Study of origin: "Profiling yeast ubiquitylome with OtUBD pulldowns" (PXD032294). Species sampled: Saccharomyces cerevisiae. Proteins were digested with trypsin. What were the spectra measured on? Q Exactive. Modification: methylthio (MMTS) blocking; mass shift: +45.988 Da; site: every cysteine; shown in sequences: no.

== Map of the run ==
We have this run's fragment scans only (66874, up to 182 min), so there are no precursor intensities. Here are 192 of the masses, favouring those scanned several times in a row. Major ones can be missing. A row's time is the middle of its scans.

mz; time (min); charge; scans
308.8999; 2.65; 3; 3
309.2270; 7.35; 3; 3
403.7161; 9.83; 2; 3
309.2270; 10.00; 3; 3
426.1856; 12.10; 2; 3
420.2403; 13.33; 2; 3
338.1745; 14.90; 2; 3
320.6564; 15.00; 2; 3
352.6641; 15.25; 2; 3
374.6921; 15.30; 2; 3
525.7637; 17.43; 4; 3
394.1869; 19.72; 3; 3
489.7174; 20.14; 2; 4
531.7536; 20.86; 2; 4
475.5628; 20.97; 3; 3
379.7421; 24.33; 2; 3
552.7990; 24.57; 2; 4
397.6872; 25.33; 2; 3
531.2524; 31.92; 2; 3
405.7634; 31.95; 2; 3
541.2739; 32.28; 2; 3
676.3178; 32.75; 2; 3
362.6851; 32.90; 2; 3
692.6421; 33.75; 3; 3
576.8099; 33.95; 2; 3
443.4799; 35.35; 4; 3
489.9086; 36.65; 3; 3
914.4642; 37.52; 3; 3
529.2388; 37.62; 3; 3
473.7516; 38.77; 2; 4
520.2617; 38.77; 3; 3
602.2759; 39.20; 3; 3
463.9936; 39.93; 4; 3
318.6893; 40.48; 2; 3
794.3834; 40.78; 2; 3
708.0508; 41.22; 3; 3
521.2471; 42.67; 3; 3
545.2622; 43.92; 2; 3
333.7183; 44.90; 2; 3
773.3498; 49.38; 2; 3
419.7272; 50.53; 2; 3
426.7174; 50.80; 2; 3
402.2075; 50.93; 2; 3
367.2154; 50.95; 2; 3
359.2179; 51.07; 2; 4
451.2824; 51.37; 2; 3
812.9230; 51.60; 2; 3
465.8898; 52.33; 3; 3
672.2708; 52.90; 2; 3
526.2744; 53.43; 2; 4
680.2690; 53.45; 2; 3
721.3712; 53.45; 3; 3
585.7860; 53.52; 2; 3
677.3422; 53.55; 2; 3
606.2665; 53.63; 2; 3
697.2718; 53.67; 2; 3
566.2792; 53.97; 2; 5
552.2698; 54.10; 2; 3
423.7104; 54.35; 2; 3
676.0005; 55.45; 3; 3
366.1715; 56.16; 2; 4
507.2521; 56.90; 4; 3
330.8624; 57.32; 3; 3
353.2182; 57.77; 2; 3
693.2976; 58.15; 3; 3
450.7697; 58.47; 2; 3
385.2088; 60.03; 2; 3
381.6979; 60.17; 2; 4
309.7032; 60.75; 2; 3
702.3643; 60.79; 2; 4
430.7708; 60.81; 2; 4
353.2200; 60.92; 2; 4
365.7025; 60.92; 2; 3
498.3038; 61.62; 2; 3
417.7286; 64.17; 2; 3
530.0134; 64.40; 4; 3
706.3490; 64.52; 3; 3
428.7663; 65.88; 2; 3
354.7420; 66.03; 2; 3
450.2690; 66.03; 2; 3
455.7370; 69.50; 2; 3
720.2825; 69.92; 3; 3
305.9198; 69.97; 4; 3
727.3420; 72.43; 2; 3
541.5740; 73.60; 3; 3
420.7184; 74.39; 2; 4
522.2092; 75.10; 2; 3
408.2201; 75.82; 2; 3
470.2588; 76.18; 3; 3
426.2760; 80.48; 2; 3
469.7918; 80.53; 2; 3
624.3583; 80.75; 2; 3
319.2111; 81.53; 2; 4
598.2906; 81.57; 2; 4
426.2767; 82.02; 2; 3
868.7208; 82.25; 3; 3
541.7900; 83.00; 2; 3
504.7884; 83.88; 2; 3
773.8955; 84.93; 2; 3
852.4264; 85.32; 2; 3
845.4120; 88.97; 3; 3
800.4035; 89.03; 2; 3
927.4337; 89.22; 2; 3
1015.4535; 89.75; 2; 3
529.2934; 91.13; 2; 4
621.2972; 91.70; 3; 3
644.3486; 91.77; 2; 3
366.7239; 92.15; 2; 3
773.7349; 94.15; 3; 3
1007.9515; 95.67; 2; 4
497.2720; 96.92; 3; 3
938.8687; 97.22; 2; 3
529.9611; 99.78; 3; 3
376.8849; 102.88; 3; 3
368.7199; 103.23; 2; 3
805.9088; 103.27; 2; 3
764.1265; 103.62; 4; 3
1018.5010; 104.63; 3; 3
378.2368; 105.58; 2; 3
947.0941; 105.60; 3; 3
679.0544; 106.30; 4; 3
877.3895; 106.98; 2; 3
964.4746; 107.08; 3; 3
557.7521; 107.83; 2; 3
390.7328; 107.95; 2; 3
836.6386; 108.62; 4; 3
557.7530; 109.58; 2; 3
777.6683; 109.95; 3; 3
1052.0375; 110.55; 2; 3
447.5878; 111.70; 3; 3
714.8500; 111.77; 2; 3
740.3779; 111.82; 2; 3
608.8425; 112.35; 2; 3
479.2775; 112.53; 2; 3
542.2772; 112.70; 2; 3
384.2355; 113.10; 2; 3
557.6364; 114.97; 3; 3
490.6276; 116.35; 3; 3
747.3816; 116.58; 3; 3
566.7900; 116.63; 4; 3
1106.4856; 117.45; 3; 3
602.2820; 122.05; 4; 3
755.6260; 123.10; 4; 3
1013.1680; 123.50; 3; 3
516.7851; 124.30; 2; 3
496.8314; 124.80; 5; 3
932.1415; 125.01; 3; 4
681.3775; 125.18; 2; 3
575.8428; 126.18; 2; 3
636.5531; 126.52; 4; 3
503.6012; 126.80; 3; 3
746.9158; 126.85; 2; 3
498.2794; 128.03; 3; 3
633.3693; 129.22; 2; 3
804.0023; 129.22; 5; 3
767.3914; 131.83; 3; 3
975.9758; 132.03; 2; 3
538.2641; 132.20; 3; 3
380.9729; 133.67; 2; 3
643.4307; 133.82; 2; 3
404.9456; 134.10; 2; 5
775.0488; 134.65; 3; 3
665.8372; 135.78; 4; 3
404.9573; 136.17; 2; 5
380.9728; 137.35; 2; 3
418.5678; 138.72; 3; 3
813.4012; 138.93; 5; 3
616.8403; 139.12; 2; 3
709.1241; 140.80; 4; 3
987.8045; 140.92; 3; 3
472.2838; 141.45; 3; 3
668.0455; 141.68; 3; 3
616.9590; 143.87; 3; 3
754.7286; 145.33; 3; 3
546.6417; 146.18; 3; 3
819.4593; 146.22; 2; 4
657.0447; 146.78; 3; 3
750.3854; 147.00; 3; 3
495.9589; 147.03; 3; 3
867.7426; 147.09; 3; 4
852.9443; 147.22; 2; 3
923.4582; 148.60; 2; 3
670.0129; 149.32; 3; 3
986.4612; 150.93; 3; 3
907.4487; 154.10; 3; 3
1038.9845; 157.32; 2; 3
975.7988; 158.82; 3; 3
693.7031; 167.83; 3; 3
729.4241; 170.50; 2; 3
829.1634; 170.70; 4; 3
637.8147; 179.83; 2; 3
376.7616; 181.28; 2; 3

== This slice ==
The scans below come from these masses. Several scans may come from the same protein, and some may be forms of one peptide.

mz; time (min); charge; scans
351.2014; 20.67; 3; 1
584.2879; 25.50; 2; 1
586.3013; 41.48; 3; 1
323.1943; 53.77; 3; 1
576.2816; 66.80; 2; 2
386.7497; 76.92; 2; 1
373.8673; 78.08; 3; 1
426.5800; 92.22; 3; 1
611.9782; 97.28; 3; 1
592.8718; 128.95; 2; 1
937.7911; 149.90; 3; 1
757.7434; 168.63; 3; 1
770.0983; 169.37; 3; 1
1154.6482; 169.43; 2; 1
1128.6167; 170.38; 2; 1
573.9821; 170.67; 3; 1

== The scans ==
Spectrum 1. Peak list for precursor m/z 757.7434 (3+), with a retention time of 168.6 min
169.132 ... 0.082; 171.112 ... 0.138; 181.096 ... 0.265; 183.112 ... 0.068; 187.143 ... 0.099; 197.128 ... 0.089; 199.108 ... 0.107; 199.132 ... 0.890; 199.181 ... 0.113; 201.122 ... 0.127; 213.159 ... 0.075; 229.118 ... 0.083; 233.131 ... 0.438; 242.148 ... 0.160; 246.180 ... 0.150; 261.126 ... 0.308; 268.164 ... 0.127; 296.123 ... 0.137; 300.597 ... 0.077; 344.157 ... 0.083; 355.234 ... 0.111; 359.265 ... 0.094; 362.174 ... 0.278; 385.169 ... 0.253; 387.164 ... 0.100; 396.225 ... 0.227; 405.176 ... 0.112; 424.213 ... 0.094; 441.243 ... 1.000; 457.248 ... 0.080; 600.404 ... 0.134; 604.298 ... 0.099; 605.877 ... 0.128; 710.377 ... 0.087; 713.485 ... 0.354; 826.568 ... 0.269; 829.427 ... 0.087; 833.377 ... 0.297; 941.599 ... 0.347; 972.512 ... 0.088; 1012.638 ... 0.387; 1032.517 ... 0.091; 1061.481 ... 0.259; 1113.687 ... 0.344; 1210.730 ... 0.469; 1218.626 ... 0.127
Assigned peaks: 246.180 y2 +VK | 359.265 y3 +L | 600.404 y5 +QL | 713.485 y6 +L | 826.568 y7 +L | 941.599 y8 +D | 1012.638 y9 +A | 1113.687 y10 +T | 1210.730 y11 +P | 605.877 y11++ | 261.126 b2 +M[+15.9949]L | 362.174 b3 +T | 604.298 b5 +LE | 833.377 b7 +ND | 1061.481 b9 +ID | 197.128 b2-CH4SO | 457.248 b4-H2O | 233.131 a2 | 171.112 int. PT-CO | 181.096 int. PT-H2O | 199.108 int. PT | 201.122 int. DI-CO | 213.159 int. LV | 229.118 int. DI | 242.148 int. LQ | 355.234 int. LLQ | 385.169 int. DPTA
Peptide matches: {"M[+15.9949]LTLENDIDPTADLLQLLVK": "99%"}
Protein: Rho-GTPase-activating protein RGD2 (RGD2, P43556)

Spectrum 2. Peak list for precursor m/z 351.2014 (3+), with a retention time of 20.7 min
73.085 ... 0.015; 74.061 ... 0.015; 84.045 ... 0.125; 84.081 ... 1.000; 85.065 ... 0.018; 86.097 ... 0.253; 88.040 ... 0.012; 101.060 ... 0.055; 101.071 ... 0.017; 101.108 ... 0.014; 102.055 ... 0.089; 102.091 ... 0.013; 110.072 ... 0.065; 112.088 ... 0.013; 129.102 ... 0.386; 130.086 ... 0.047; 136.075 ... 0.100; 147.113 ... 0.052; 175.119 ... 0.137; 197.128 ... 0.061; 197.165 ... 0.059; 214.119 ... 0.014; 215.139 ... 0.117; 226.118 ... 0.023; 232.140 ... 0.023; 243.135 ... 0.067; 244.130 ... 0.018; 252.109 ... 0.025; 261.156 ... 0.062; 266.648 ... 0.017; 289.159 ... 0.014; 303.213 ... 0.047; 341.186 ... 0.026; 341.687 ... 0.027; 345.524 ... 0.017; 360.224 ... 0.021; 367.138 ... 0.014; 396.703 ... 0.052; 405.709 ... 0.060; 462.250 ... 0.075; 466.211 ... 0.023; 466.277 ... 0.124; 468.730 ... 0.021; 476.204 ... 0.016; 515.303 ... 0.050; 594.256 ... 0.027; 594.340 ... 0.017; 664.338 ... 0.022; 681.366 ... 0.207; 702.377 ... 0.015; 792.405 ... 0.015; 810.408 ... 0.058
Assigned peaks: 175.119 y1 +R | 303.213 y2 +K | 466.277 y3 +Y | 594.340 y4 +Q | 681.366 y5 +S | 341.186 y5++ | 810.408 y6 +E | 405.709 y6++ | 462.250 y7++ +L | 289.159 y4-NH3++ | 664.338 y5-NH3 | 792.405 y6-H2O | 396.703 y6-H2O++ | 101.108 a1 | 345.524 parent-NH3+++ | 84.045 Imm-E-H2O | 84.081 Imm-K-NH3 | 86.097 Imm-L/I | 101.071 Imm-Q | 102.055 Imm-E | 112.088 Imm-R-NH3 | 136.075 Imm-Y
Peptide matches: {"KLESQYKR": "99%"}
Protein: E3 ubiquitin-protein ligase listerin (RKR1, Q04781)

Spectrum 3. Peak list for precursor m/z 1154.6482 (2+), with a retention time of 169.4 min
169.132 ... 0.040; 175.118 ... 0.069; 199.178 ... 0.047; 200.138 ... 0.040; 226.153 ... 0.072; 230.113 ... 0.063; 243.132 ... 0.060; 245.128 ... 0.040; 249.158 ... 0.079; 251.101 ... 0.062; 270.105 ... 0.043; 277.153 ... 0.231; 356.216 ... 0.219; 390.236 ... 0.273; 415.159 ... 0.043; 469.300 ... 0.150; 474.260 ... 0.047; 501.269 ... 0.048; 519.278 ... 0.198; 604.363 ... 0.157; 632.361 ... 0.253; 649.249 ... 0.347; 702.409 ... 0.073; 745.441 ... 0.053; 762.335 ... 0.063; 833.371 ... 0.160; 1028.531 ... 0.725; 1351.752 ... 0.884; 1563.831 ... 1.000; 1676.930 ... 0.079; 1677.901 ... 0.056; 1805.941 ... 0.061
Assigned peaks: 175.118 y1 +R | 702.409 y6 | 1028.531 y9 +PND | 1351.752 y12 +PLI | 1563.831 y14 +PD | 1805.941 y16 +EL | 277.153 b2 +IY | 390.236 b3 +L | 632.361 b5 +LE | 745.441 b6 +L | 249.158 a2 | 604.363 a5 | 243.132 int. LE | 356.216 int. LLE | 469.300 int. LLEL | 519.278 int. YLLE
Peptide matches: {"IYLLELPDPLIPNDVSDILR": "90%"}
Protein: Rho-GTPase-activating protein RGD2 (RGD2, P43556)

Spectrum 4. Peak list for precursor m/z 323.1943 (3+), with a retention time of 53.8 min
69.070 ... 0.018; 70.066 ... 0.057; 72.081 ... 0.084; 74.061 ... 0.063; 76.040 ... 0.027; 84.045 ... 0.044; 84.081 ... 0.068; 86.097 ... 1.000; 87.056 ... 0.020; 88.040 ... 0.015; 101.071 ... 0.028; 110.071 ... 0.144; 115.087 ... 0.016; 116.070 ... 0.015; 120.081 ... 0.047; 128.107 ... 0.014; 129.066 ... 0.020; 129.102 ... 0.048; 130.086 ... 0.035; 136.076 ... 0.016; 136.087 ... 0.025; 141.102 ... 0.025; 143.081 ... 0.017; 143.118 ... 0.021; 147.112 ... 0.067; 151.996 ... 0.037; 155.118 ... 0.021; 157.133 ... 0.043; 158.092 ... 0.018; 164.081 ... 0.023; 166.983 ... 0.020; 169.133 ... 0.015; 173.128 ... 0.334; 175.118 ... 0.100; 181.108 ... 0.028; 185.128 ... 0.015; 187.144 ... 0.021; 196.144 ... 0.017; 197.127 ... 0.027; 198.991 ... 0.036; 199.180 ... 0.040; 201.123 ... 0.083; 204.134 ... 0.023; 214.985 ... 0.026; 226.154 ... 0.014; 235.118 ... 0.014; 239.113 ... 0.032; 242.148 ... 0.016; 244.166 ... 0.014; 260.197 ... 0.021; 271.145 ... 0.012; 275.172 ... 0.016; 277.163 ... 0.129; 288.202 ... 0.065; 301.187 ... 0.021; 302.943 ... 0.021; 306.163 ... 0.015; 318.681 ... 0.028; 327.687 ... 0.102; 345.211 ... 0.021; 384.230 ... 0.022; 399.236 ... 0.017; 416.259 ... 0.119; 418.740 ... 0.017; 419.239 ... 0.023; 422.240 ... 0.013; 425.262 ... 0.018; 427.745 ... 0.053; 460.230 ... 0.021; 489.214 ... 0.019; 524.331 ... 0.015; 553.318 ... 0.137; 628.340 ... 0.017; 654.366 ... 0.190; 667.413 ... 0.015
Assigned peaks: 175.118 y1 +R | 288.202 y2 +L | 416.259 y3 +Q | 553.318 y4 +H | 277.163 y4++ | 654.366 y5 +T | 327.687 y5++ | 384.230 y6++ +L | 427.745 y7++ +S | 201.123 b2 +LS | 158.092 y1-NH3 | 399.236 y3-NH3 | 318.681 y5-H2O++ | 418.740 y7-H2O++ | 173.128 a2 | 239.113 int. TH | 242.148 int. QL | 74.061 Imm-T | 84.045 Imm-Q-NH3 | 86.097 Imm-L/I | 101.071 Imm-Q | 110.071 Imm-H
Peptide matches: {"LSLTHQLR": "99%"}
Protein: Rho-GTPase-activating protein RGD2 (RGD2, P43556)

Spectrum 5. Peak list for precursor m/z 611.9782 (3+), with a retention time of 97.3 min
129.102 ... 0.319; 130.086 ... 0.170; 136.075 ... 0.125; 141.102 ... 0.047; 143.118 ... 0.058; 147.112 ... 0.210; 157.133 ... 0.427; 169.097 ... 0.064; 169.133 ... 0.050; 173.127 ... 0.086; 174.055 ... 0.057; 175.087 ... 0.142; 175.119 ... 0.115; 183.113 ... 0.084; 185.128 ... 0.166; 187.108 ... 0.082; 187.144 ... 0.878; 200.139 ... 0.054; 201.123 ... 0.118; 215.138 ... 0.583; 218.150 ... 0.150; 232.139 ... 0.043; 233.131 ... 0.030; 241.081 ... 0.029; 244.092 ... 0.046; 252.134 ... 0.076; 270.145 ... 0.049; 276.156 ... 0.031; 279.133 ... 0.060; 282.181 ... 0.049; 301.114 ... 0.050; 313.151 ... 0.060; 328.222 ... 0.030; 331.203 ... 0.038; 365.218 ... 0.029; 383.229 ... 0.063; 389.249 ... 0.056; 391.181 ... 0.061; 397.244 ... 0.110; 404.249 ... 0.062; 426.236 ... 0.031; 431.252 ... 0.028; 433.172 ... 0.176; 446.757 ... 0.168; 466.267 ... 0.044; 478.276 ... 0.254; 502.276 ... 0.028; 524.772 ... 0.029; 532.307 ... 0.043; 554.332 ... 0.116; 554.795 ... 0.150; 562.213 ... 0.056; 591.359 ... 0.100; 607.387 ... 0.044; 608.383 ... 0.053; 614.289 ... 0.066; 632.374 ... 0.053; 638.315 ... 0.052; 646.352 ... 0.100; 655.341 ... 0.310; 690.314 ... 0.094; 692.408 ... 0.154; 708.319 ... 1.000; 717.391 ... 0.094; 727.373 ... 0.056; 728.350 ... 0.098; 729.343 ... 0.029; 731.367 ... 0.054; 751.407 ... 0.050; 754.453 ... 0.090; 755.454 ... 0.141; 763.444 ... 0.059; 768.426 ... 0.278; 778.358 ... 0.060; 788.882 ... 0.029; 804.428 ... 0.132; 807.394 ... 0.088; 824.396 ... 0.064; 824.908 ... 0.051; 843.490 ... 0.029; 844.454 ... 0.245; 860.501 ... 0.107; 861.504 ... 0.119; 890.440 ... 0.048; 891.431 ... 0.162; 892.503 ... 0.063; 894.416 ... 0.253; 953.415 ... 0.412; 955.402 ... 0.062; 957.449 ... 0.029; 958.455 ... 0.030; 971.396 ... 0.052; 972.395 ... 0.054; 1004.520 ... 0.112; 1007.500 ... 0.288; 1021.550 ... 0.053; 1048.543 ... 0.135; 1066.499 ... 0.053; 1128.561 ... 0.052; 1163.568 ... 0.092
Assigned peaks: 147.112 y1 +K | 404.249 y4 +GTV | 532.307 y5 +Q | 646.352 y6 +N | 717.391 y7 +A | 804.428 y8 +S | 953.415 y9 +C | 1066.499 y10 +L | 655.341 b6 | 768.426 b7 +I | 129.102 y1-H2O | 130.086 y1-NH3 | 638.315 b6-NH3 | 751.407 b7-NH3 | 187.108 a2
Peptide matches: {"DVKPTNILCSANQGTVK": "99%"}
Protein: MAP kinase kinase PBS2 (PBS2, P08018)

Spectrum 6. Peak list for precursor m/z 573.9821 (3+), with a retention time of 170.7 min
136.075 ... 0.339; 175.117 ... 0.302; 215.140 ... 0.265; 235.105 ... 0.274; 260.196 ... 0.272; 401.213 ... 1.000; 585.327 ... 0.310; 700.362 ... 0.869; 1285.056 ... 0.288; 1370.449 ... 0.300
Assigned peaks: 175.117 y1 +R | 401.213 y3 +PE | 585.327 y5 +AL | 700.362 y6 +D | 235.105 b2 +YA | 136.075 Imm-Y
Peptide matches: {"YALFLDALLDALPER": "90%"}
Protein: E3 ubiquitin-protein ligase listerin (RKR1, Q04781)

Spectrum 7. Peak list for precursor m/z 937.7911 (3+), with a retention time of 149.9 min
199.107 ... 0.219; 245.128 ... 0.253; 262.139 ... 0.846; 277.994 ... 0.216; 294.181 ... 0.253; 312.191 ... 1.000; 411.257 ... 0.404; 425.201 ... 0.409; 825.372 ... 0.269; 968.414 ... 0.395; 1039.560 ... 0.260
Assigned peaks: 262.139 y2 +DK | 425.201 y3 +Y | 968.414 y8 | 199.107 b2 +TP | 312.191 b3 +I | 411.257 b4 +V | 1039.560 b9 | 294.181 b3-H2O
Peptide matches: {"TPIVKEELEDADNFLKDDAELYDK with an M+1 precursor": "85%", "TPIVKEELEDADN[+0.9840]FLKDDAELYDK": "5%"}
Protein: Dolichyl-phosphate-mannose--protein mannosyltransferase 3 (PMT3, P47190)

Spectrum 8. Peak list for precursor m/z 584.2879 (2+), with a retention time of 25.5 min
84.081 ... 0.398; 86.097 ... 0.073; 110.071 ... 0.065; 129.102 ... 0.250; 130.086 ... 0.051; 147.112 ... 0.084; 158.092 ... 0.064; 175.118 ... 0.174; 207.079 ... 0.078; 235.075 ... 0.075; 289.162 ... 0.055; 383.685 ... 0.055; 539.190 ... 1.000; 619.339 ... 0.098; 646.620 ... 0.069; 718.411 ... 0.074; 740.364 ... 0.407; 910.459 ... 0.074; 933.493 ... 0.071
Assigned peaks: 147.112 y1 +K | 619.339 y6 | 718.411 y7 +V | 933.493 y9 +SQ | 235.075 b2 +M[+15.9949]S | 129.102 y1-H2O | 130.086 y1-NH3 | 207.079 a2 | 84.081 Imm-K-NH3
Peptide matches: {"M[+15.9949]SSQVVQASSK": "90%"}
Protein: MAP kinase kinase PBS2 (PBS2, P08018)

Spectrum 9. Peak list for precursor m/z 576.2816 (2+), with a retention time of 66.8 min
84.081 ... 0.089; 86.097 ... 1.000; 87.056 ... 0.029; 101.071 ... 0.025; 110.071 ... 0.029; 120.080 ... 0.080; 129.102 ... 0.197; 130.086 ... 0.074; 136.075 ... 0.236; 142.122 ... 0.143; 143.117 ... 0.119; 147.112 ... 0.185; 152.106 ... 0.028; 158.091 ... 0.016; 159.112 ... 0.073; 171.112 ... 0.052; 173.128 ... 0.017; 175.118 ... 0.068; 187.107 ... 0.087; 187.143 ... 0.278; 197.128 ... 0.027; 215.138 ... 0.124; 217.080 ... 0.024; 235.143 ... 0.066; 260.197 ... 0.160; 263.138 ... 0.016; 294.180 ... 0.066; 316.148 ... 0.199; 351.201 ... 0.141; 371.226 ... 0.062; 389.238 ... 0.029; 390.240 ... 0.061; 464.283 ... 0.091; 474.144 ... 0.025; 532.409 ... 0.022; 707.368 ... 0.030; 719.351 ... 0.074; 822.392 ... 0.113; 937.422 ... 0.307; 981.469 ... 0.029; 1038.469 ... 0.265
Assigned peaks: 147.112 y1 +K | 294.180 y2 +F | 351.201 y3 +G | 464.283 y4 +I | 707.368 y6 +NE | 822.392 y7 +D | 937.422 y8 +D | 1038.469 y9 +T | 215.138 b2 +IT | 129.102 y1-H2O | 130.086 y1-NH3 | 197.128 b2-H2O | 187.143 a2 | 143.117 int. IG-CO | 171.112 int. IG | 217.080 int. TD | 474.144 int. DDNE | 84.081 Imm-K-NH3 | 86.097 Imm-L/I | 87.056 Imm-N | 120.080 Imm-F
Peptide matches: {"ITDDNEIGFK": "99%"}
Protein: Rho-GTPase-activating protein RGD2 (RGD2, P43556)

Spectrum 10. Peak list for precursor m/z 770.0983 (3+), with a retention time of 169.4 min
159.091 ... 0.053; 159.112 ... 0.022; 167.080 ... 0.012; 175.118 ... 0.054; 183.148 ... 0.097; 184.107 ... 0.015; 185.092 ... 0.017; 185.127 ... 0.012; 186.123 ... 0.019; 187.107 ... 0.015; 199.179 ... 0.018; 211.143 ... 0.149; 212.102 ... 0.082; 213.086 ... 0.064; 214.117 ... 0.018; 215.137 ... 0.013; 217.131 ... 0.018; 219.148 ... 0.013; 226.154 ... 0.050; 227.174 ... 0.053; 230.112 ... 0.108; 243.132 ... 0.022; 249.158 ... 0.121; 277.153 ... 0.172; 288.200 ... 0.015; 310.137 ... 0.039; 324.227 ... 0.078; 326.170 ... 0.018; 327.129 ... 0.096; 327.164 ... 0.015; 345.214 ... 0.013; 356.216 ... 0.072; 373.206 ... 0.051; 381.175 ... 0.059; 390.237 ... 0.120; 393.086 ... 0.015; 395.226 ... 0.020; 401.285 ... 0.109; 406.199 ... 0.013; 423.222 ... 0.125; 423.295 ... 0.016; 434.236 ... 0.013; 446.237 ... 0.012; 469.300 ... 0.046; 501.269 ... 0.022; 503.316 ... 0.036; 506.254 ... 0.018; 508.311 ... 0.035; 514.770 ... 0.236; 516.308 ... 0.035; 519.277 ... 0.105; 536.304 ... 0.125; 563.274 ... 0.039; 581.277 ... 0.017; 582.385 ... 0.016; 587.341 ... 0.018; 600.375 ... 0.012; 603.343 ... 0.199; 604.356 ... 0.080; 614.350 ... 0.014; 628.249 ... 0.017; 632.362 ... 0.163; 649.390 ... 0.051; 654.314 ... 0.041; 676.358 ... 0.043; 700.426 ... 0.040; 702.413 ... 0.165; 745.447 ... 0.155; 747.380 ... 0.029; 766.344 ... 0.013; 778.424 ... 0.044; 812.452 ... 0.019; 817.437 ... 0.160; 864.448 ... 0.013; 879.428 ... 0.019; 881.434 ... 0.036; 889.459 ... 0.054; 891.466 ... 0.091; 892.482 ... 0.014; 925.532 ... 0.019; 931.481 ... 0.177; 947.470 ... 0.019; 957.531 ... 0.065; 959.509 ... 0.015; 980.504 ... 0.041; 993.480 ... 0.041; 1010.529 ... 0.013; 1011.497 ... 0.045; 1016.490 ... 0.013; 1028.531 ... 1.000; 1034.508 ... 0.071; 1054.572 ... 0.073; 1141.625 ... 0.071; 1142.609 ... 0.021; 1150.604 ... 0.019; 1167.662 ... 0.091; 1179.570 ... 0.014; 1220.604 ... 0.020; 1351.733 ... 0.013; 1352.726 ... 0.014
Same neutral mass as scan 3, in a different charge state and at about the same time. Recurring here: scan 3's b2, b3, b5, b6, y1, y6 and y9.
Assigned peaks: 175.118 y1 +R | 288.200 y2 +L | 401.285 y3 +I | 516.308 y4 +D | 603.343 y5 +S | 702.413 y6 +V | 817.437 y7 +D | 931.481 y8 +N | 1028.531 y9 +P | 514.770 y9++ | 1141.625 y10 +I | 277.153 b2 +IY | 390.237 b3 +L | 503.316 b4 +L | 632.362 b5 +E | 745.447 b6 +L | 957.531 b8 +PD | 1054.572 b9 +P | 1167.662 b10 +L | 1010.529 y9-H2O | 1011.497 y9-NH3 | 506.254 y9-NH3++ | 614.350 b5-H2O | 249.158 a2 | 159.112 int. VS-CO | 183.148 int. LP-CO | 184.107 int. PN-CO | 185.092 int. PD-CO | 187.107 int. VS | 199.179 int. LL-CO | 211.143 int. LP | 212.102 int. PN | 213.086 int. PD | 215.137 int. LE-CO | 227.174 int. LL | 243.132 int. LE | 310.137 int. PDP | 324.227 int. PLI | 326.170 int. LPD | 327.129 int. PND | 356.216 int. LLE | 423.222 int. LPDP | 469.300 int. LLEL | 519.277 int. YLLE | 536.304 int. PDPLI | 628.249 int. PNDVSD
Peptide matches: {"IYLLELPDPLIPNDVSDILR": "99%"}
Protein: Rho-GTPase-activating protein RGD2 (RGD2, P43556)

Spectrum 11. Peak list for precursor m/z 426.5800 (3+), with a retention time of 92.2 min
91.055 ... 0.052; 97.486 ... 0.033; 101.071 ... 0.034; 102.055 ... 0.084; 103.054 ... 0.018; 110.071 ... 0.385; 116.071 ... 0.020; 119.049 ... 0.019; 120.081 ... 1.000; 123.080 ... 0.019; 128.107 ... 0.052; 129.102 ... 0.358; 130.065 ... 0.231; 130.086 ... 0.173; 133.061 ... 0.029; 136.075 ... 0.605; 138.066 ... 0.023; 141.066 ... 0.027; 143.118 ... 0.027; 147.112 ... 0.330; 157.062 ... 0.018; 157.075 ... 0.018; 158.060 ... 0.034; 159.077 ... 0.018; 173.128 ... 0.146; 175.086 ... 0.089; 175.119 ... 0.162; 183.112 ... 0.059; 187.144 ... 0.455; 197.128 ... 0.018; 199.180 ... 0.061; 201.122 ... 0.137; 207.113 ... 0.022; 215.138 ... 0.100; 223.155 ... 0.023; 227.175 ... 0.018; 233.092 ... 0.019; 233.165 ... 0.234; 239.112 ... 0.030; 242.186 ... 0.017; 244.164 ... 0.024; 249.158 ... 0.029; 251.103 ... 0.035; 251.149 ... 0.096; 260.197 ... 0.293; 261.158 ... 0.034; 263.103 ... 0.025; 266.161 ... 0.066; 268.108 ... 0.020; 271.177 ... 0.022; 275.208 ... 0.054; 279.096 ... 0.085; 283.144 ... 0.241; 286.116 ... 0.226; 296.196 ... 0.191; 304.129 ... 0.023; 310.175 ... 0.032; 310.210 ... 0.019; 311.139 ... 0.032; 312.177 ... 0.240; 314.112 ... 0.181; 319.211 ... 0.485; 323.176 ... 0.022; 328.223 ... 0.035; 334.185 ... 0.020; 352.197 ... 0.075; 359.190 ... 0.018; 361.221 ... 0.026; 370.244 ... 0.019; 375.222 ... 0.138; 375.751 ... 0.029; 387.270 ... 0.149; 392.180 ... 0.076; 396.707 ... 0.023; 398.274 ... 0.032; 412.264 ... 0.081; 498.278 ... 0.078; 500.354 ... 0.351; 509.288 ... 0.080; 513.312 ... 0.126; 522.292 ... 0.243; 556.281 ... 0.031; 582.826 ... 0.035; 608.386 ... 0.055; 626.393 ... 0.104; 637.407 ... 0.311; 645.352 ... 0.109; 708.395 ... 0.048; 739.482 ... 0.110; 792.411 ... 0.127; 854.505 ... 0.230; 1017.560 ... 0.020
Assigned peaks: 147.112 y1 +K | 275.208 y2 +K | 412.264 y3 +H | 513.312 y4 +T | 626.393 y5 +L | 739.482 y6 +L | 370.244 y6++ | 854.505 y7 +D | 1017.560 y8 +Y | 509.288 y8++ | 582.826 y9++ +F | 261.158 b2 +IF | 129.102 y1-H2O | 130.086 y1-NH3 | 608.386 y5-H2O | 233.165 a2 | 310.210 int. LLT-H2O | 328.223 int. LLT | 334.185 int. LTH-H2O | 352.197 int. LTH | 392.180 int. YDL | 110.071 Imm-H | 120.081 Imm-F | 136.075 Imm-Y
Peptide matches: {"IFYDLLTHKK": "99%"}
Protein: Rho-GTPase-activating protein RGD2 (RGD2, P43556)

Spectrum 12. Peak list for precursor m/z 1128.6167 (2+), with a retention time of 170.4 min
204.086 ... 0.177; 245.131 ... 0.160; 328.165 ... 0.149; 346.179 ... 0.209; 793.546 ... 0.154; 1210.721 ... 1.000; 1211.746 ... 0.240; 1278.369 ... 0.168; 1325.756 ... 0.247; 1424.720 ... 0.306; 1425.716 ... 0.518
Assigned peaks: 1210.721 y11 | 1325.756 y12 +D | 245.131 b2 +ML | 346.179 b3 +T | 328.165 b3-H2O
Peptide matches: {"MLTLENDIDPTADLLQLLVK with an M+1 precursor": "60%", "none of these": "40%"}
Protein: Rho-GTPase-activating protein RGD2 (RGD2, P43556), if the peptide is right

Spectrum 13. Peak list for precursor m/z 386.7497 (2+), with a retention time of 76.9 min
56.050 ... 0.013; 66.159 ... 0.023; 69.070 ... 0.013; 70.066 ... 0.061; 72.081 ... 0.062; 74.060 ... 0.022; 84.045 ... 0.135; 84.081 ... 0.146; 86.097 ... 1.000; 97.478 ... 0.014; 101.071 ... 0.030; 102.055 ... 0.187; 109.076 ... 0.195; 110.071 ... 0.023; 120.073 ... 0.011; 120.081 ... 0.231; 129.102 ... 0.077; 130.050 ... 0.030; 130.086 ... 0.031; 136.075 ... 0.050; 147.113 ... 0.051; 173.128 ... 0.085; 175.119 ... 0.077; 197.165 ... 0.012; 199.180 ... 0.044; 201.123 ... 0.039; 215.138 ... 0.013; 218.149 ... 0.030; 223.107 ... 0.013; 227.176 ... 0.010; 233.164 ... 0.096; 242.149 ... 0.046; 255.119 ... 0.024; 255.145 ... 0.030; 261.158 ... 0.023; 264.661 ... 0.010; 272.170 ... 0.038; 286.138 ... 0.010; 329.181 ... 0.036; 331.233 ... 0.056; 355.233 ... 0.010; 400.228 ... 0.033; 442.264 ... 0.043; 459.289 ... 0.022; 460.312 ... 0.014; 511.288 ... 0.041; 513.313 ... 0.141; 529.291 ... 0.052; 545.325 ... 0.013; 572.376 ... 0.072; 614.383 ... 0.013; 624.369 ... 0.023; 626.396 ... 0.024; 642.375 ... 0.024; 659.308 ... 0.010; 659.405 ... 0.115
Assigned peaks: 147.113 y1 +K | 218.149 y2 +A | 331.233 y3 +L | 459.289 y4 +Q | 572.376 y5 +L | 659.405 y6 +S | 201.123 b2 +LS | 442.264 b4 +LQ | 129.102 y1-H2O | 130.086 y1-NH3 | 642.375 y6-NH3 | 173.128 a2 | 242.149 int. LQ | 329.181 int. SLQ | 355.233 int. LQL | 84.045 Imm-Q-NH3 | 84.081 Imm-K-NH3 | 86.097 Imm-L/I | 101.071 Imm-Q
Peptide matches: {"LSLQLAK": "99%"}
Protein: E3 ubiquitin-protein ligase listerin (RKR1, Q04781)

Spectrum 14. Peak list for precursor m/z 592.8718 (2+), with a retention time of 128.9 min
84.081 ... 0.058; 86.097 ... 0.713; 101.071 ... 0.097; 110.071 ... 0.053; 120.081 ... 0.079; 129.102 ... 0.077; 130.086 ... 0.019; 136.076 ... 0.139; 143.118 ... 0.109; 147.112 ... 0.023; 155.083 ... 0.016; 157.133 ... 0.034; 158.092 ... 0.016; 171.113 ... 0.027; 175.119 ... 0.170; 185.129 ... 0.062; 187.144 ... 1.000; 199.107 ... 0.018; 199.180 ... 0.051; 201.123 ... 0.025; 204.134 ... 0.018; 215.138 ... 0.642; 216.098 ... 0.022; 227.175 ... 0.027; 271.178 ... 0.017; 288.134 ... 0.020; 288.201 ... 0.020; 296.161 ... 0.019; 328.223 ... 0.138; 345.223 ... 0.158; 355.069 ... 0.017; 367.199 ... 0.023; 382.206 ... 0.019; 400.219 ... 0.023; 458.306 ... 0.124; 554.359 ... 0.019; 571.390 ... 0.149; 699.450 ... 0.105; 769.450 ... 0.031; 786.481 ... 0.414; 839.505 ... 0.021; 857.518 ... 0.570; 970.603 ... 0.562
Assigned peaks: 175.119 y1 +R | 288.201 y2 +I | 345.223 y3 +G | 458.306 y4 +I | 571.390 y5 +L | 699.450 y6 +Q | 786.481 y7 +S | 857.518 y8 +A | 970.603 y9 +L | 215.138 b2 +TL | 328.223 b3 +L | 158.092 y1-NH3 | 271.178 y2-NH3 | 554.359 y5-NH3 | 769.450 y7-NH3 | 839.505 y8-H2O | 187.144 a2 | 143.118 int. IG-CO | 157.133 int. LA-CO | 171.113 int. IG | 185.129 int. LA | 199.180 int. LL-CO | 216.098 int. SQ | 227.175 int. LL | 400.219 int. LASQ | 86.097 Imm-L/I | 101.071 Imm-Q
Peptide matches: {"TLLASQLIGIR": "99%"}
Protein: E3 ubiquitin-protein ligase listerin (RKR1, Q04781)

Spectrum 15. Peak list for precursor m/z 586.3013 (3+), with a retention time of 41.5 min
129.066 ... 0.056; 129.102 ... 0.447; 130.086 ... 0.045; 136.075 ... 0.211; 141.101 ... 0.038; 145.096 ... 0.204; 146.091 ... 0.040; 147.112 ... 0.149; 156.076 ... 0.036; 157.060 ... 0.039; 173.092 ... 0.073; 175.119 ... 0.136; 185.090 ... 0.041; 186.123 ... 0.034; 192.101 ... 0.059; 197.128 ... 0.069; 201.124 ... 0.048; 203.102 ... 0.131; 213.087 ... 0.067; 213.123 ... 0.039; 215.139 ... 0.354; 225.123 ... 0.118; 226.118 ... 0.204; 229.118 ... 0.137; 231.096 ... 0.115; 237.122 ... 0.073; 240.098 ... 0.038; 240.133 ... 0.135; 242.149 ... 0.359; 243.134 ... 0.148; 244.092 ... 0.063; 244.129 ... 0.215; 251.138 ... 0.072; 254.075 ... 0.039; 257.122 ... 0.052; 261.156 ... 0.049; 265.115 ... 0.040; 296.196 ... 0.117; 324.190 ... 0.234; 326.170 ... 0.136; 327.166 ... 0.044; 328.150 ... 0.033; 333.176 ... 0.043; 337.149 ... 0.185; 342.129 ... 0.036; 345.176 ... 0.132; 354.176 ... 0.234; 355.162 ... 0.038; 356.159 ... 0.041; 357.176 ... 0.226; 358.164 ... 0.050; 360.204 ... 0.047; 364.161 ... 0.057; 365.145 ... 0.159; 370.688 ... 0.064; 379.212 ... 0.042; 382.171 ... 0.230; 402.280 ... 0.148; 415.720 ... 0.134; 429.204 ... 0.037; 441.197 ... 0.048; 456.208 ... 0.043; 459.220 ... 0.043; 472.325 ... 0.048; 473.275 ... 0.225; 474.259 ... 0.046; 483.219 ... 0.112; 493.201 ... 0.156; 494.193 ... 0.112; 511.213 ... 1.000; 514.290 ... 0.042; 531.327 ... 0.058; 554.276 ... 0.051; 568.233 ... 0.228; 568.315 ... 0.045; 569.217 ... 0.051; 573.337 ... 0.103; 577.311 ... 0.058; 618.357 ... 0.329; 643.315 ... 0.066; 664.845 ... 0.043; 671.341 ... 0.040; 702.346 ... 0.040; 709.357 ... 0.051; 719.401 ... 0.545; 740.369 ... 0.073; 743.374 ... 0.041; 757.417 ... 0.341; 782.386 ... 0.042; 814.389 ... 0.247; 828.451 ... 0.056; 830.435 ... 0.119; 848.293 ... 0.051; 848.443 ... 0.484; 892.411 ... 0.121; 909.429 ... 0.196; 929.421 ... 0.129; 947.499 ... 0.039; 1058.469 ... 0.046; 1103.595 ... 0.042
Assigned peaks: 147.112 y1 +K | 573.337 y5 | 757.417 y7 +PS | 379.212 y7++ | 828.451 y8 +A | 1103.595 y10 +QF | 664.845 y12++ +PQ | 173.092 b2 +TA | 429.204 b4 +QQ | 782.386 b7 +PQQ | 129.102 y1-H2O | 130.086 y1-NH3 | 145.096 a2
Peptide matches: {"TAQQPQQFAPSPSNKK": "70%", "none of these": "30%"}
Protein: MAP kinase kinase PBS2 (PBS2, P08018), if the peptide is right

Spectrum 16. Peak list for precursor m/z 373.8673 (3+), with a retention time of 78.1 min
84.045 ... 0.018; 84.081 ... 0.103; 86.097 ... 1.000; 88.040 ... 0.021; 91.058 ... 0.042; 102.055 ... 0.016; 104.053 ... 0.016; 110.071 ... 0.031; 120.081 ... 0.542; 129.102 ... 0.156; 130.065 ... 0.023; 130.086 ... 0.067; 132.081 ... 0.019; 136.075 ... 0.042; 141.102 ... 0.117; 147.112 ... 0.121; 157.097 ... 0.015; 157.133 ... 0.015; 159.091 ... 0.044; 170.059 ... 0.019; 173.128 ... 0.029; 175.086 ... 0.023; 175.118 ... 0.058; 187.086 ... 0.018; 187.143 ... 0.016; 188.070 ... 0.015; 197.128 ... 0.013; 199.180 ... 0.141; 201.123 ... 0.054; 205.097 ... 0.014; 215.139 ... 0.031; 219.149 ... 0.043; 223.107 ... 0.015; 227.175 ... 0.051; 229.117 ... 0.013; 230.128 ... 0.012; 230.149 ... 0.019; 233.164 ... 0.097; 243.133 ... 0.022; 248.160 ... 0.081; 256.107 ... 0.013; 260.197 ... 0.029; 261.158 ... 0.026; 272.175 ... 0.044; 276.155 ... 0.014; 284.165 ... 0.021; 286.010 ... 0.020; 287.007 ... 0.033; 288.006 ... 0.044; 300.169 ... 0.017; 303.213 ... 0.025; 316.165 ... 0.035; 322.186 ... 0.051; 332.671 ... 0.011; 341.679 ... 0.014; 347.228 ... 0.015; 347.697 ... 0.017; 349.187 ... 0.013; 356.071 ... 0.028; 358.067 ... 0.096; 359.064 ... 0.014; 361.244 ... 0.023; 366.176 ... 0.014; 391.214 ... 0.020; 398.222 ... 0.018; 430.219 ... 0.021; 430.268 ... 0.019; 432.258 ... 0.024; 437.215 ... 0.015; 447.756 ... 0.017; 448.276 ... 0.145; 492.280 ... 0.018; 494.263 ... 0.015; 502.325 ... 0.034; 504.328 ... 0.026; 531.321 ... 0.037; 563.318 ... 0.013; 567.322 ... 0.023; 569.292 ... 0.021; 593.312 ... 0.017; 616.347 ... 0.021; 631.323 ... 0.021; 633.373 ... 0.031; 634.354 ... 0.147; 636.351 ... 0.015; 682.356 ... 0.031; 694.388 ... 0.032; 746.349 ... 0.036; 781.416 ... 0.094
Assigned peaks: 147.112 y1 +K | 260.197 y2 +L | 347.228 y3 +S | 494.263 y4 +M[+15.9949] | 631.323 y5 +H | 316.165 y5++ | 746.349 y6 +D | 430.219 y7++ +L | 261.158 b2 +FL | 129.102 y1-H2O | 130.086 y1-NH3 | 430.268 y4-CH4SO | 567.322 y5-CH4SO | 284.165 y5-CH4SO++ | 398.222 y7-CH4SO++ | 233.164 a2 | 173.128 int. SL-CO | 201.123 int. SL | 229.117 int. LD | 366.176 int. LDH | 84.081 Imm-K-NH3 | 86.097 Imm-L/I | 88.040 Imm-D | 104.053 Imm-M | 110.071 Imm-H | 120.081 Imm-F
Peptide matches: {"FLLDHM[+15.9949]SLK": "99%"}
Protein: Rho-GTPase-activating protein RGD2 (RGD2, P43556)
Another precursor seems to contribute: ILLSYVEKR, charge 3, m/z 374.23; its peaks: 175.118 y1 | 227.175 b2 | 303.213 y2 | 432.258 y3 | 531.321 y4 | 694.388 y5 | 781.416 y6

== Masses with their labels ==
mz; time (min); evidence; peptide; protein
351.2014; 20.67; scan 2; KLESQYKR; RKR1
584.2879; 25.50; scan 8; M[+15.9949]SSQVVQASSK; PBS2
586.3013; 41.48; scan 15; TAQQPQQFAPSPSNKK (uncertain); PBS2, if the peptide is right
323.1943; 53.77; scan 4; LSLTHQLR; RGD2
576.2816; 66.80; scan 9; ITDDNEIGFK; RGD2
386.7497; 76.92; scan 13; LSLQLAK; RKR1
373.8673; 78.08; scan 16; FLLDHM[+15.9949]SLK; RGD2
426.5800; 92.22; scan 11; IFYDLLTHKK; RGD2
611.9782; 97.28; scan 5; DVKPTNILCSANQGTVK; PBS2
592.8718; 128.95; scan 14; TLLASQLIGIR; RKR1
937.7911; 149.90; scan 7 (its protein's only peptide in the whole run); TPIVKEELEDADNFLKDDAELYDK with an M+1 precursor; PMT3 (rests on one peptide)
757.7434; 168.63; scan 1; M[+15.9949]LTLENDIDPTADLLQLLVK; RGD2
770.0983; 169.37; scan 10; IYLLELPDPLIPNDVSDILR; RGD2
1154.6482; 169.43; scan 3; IYLLELPDPLIPNDVSDILR; RGD2
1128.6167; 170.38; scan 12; MLTLENDIDPTADLLQLLVK with an M+1 precursor (uncertain); RGD2, if the peptide is right
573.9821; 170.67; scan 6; YALFLDALLDALPER; RKR1

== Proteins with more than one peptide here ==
- Scans 1, 3, 4, 9, 10, 11 and 16: 6 peptides of Rho-GTPase-activating protein RGD2 (RGD2, P43556). These scans cover residues 243-251, 429-448, 522-529, 563-582 and 682-701 of its 714 residues. Scan 12 may belong here too.
- Scans 2, 6, 13 and 14: 4 peptides of E3 ubiquitin-protein ligase listerin (RKR1, Q04781). These scans cover residues 711-717, 815-829, 978-988 and 1166-1173 of its 1562 residues.
- Scans 5 and 8: 2 peptides of MAP kinase kinase PBS2 (PBS2, P08018). These scans cover residues 110-120 and 485-501 of its 668 residues. Scan 15 may belong here too.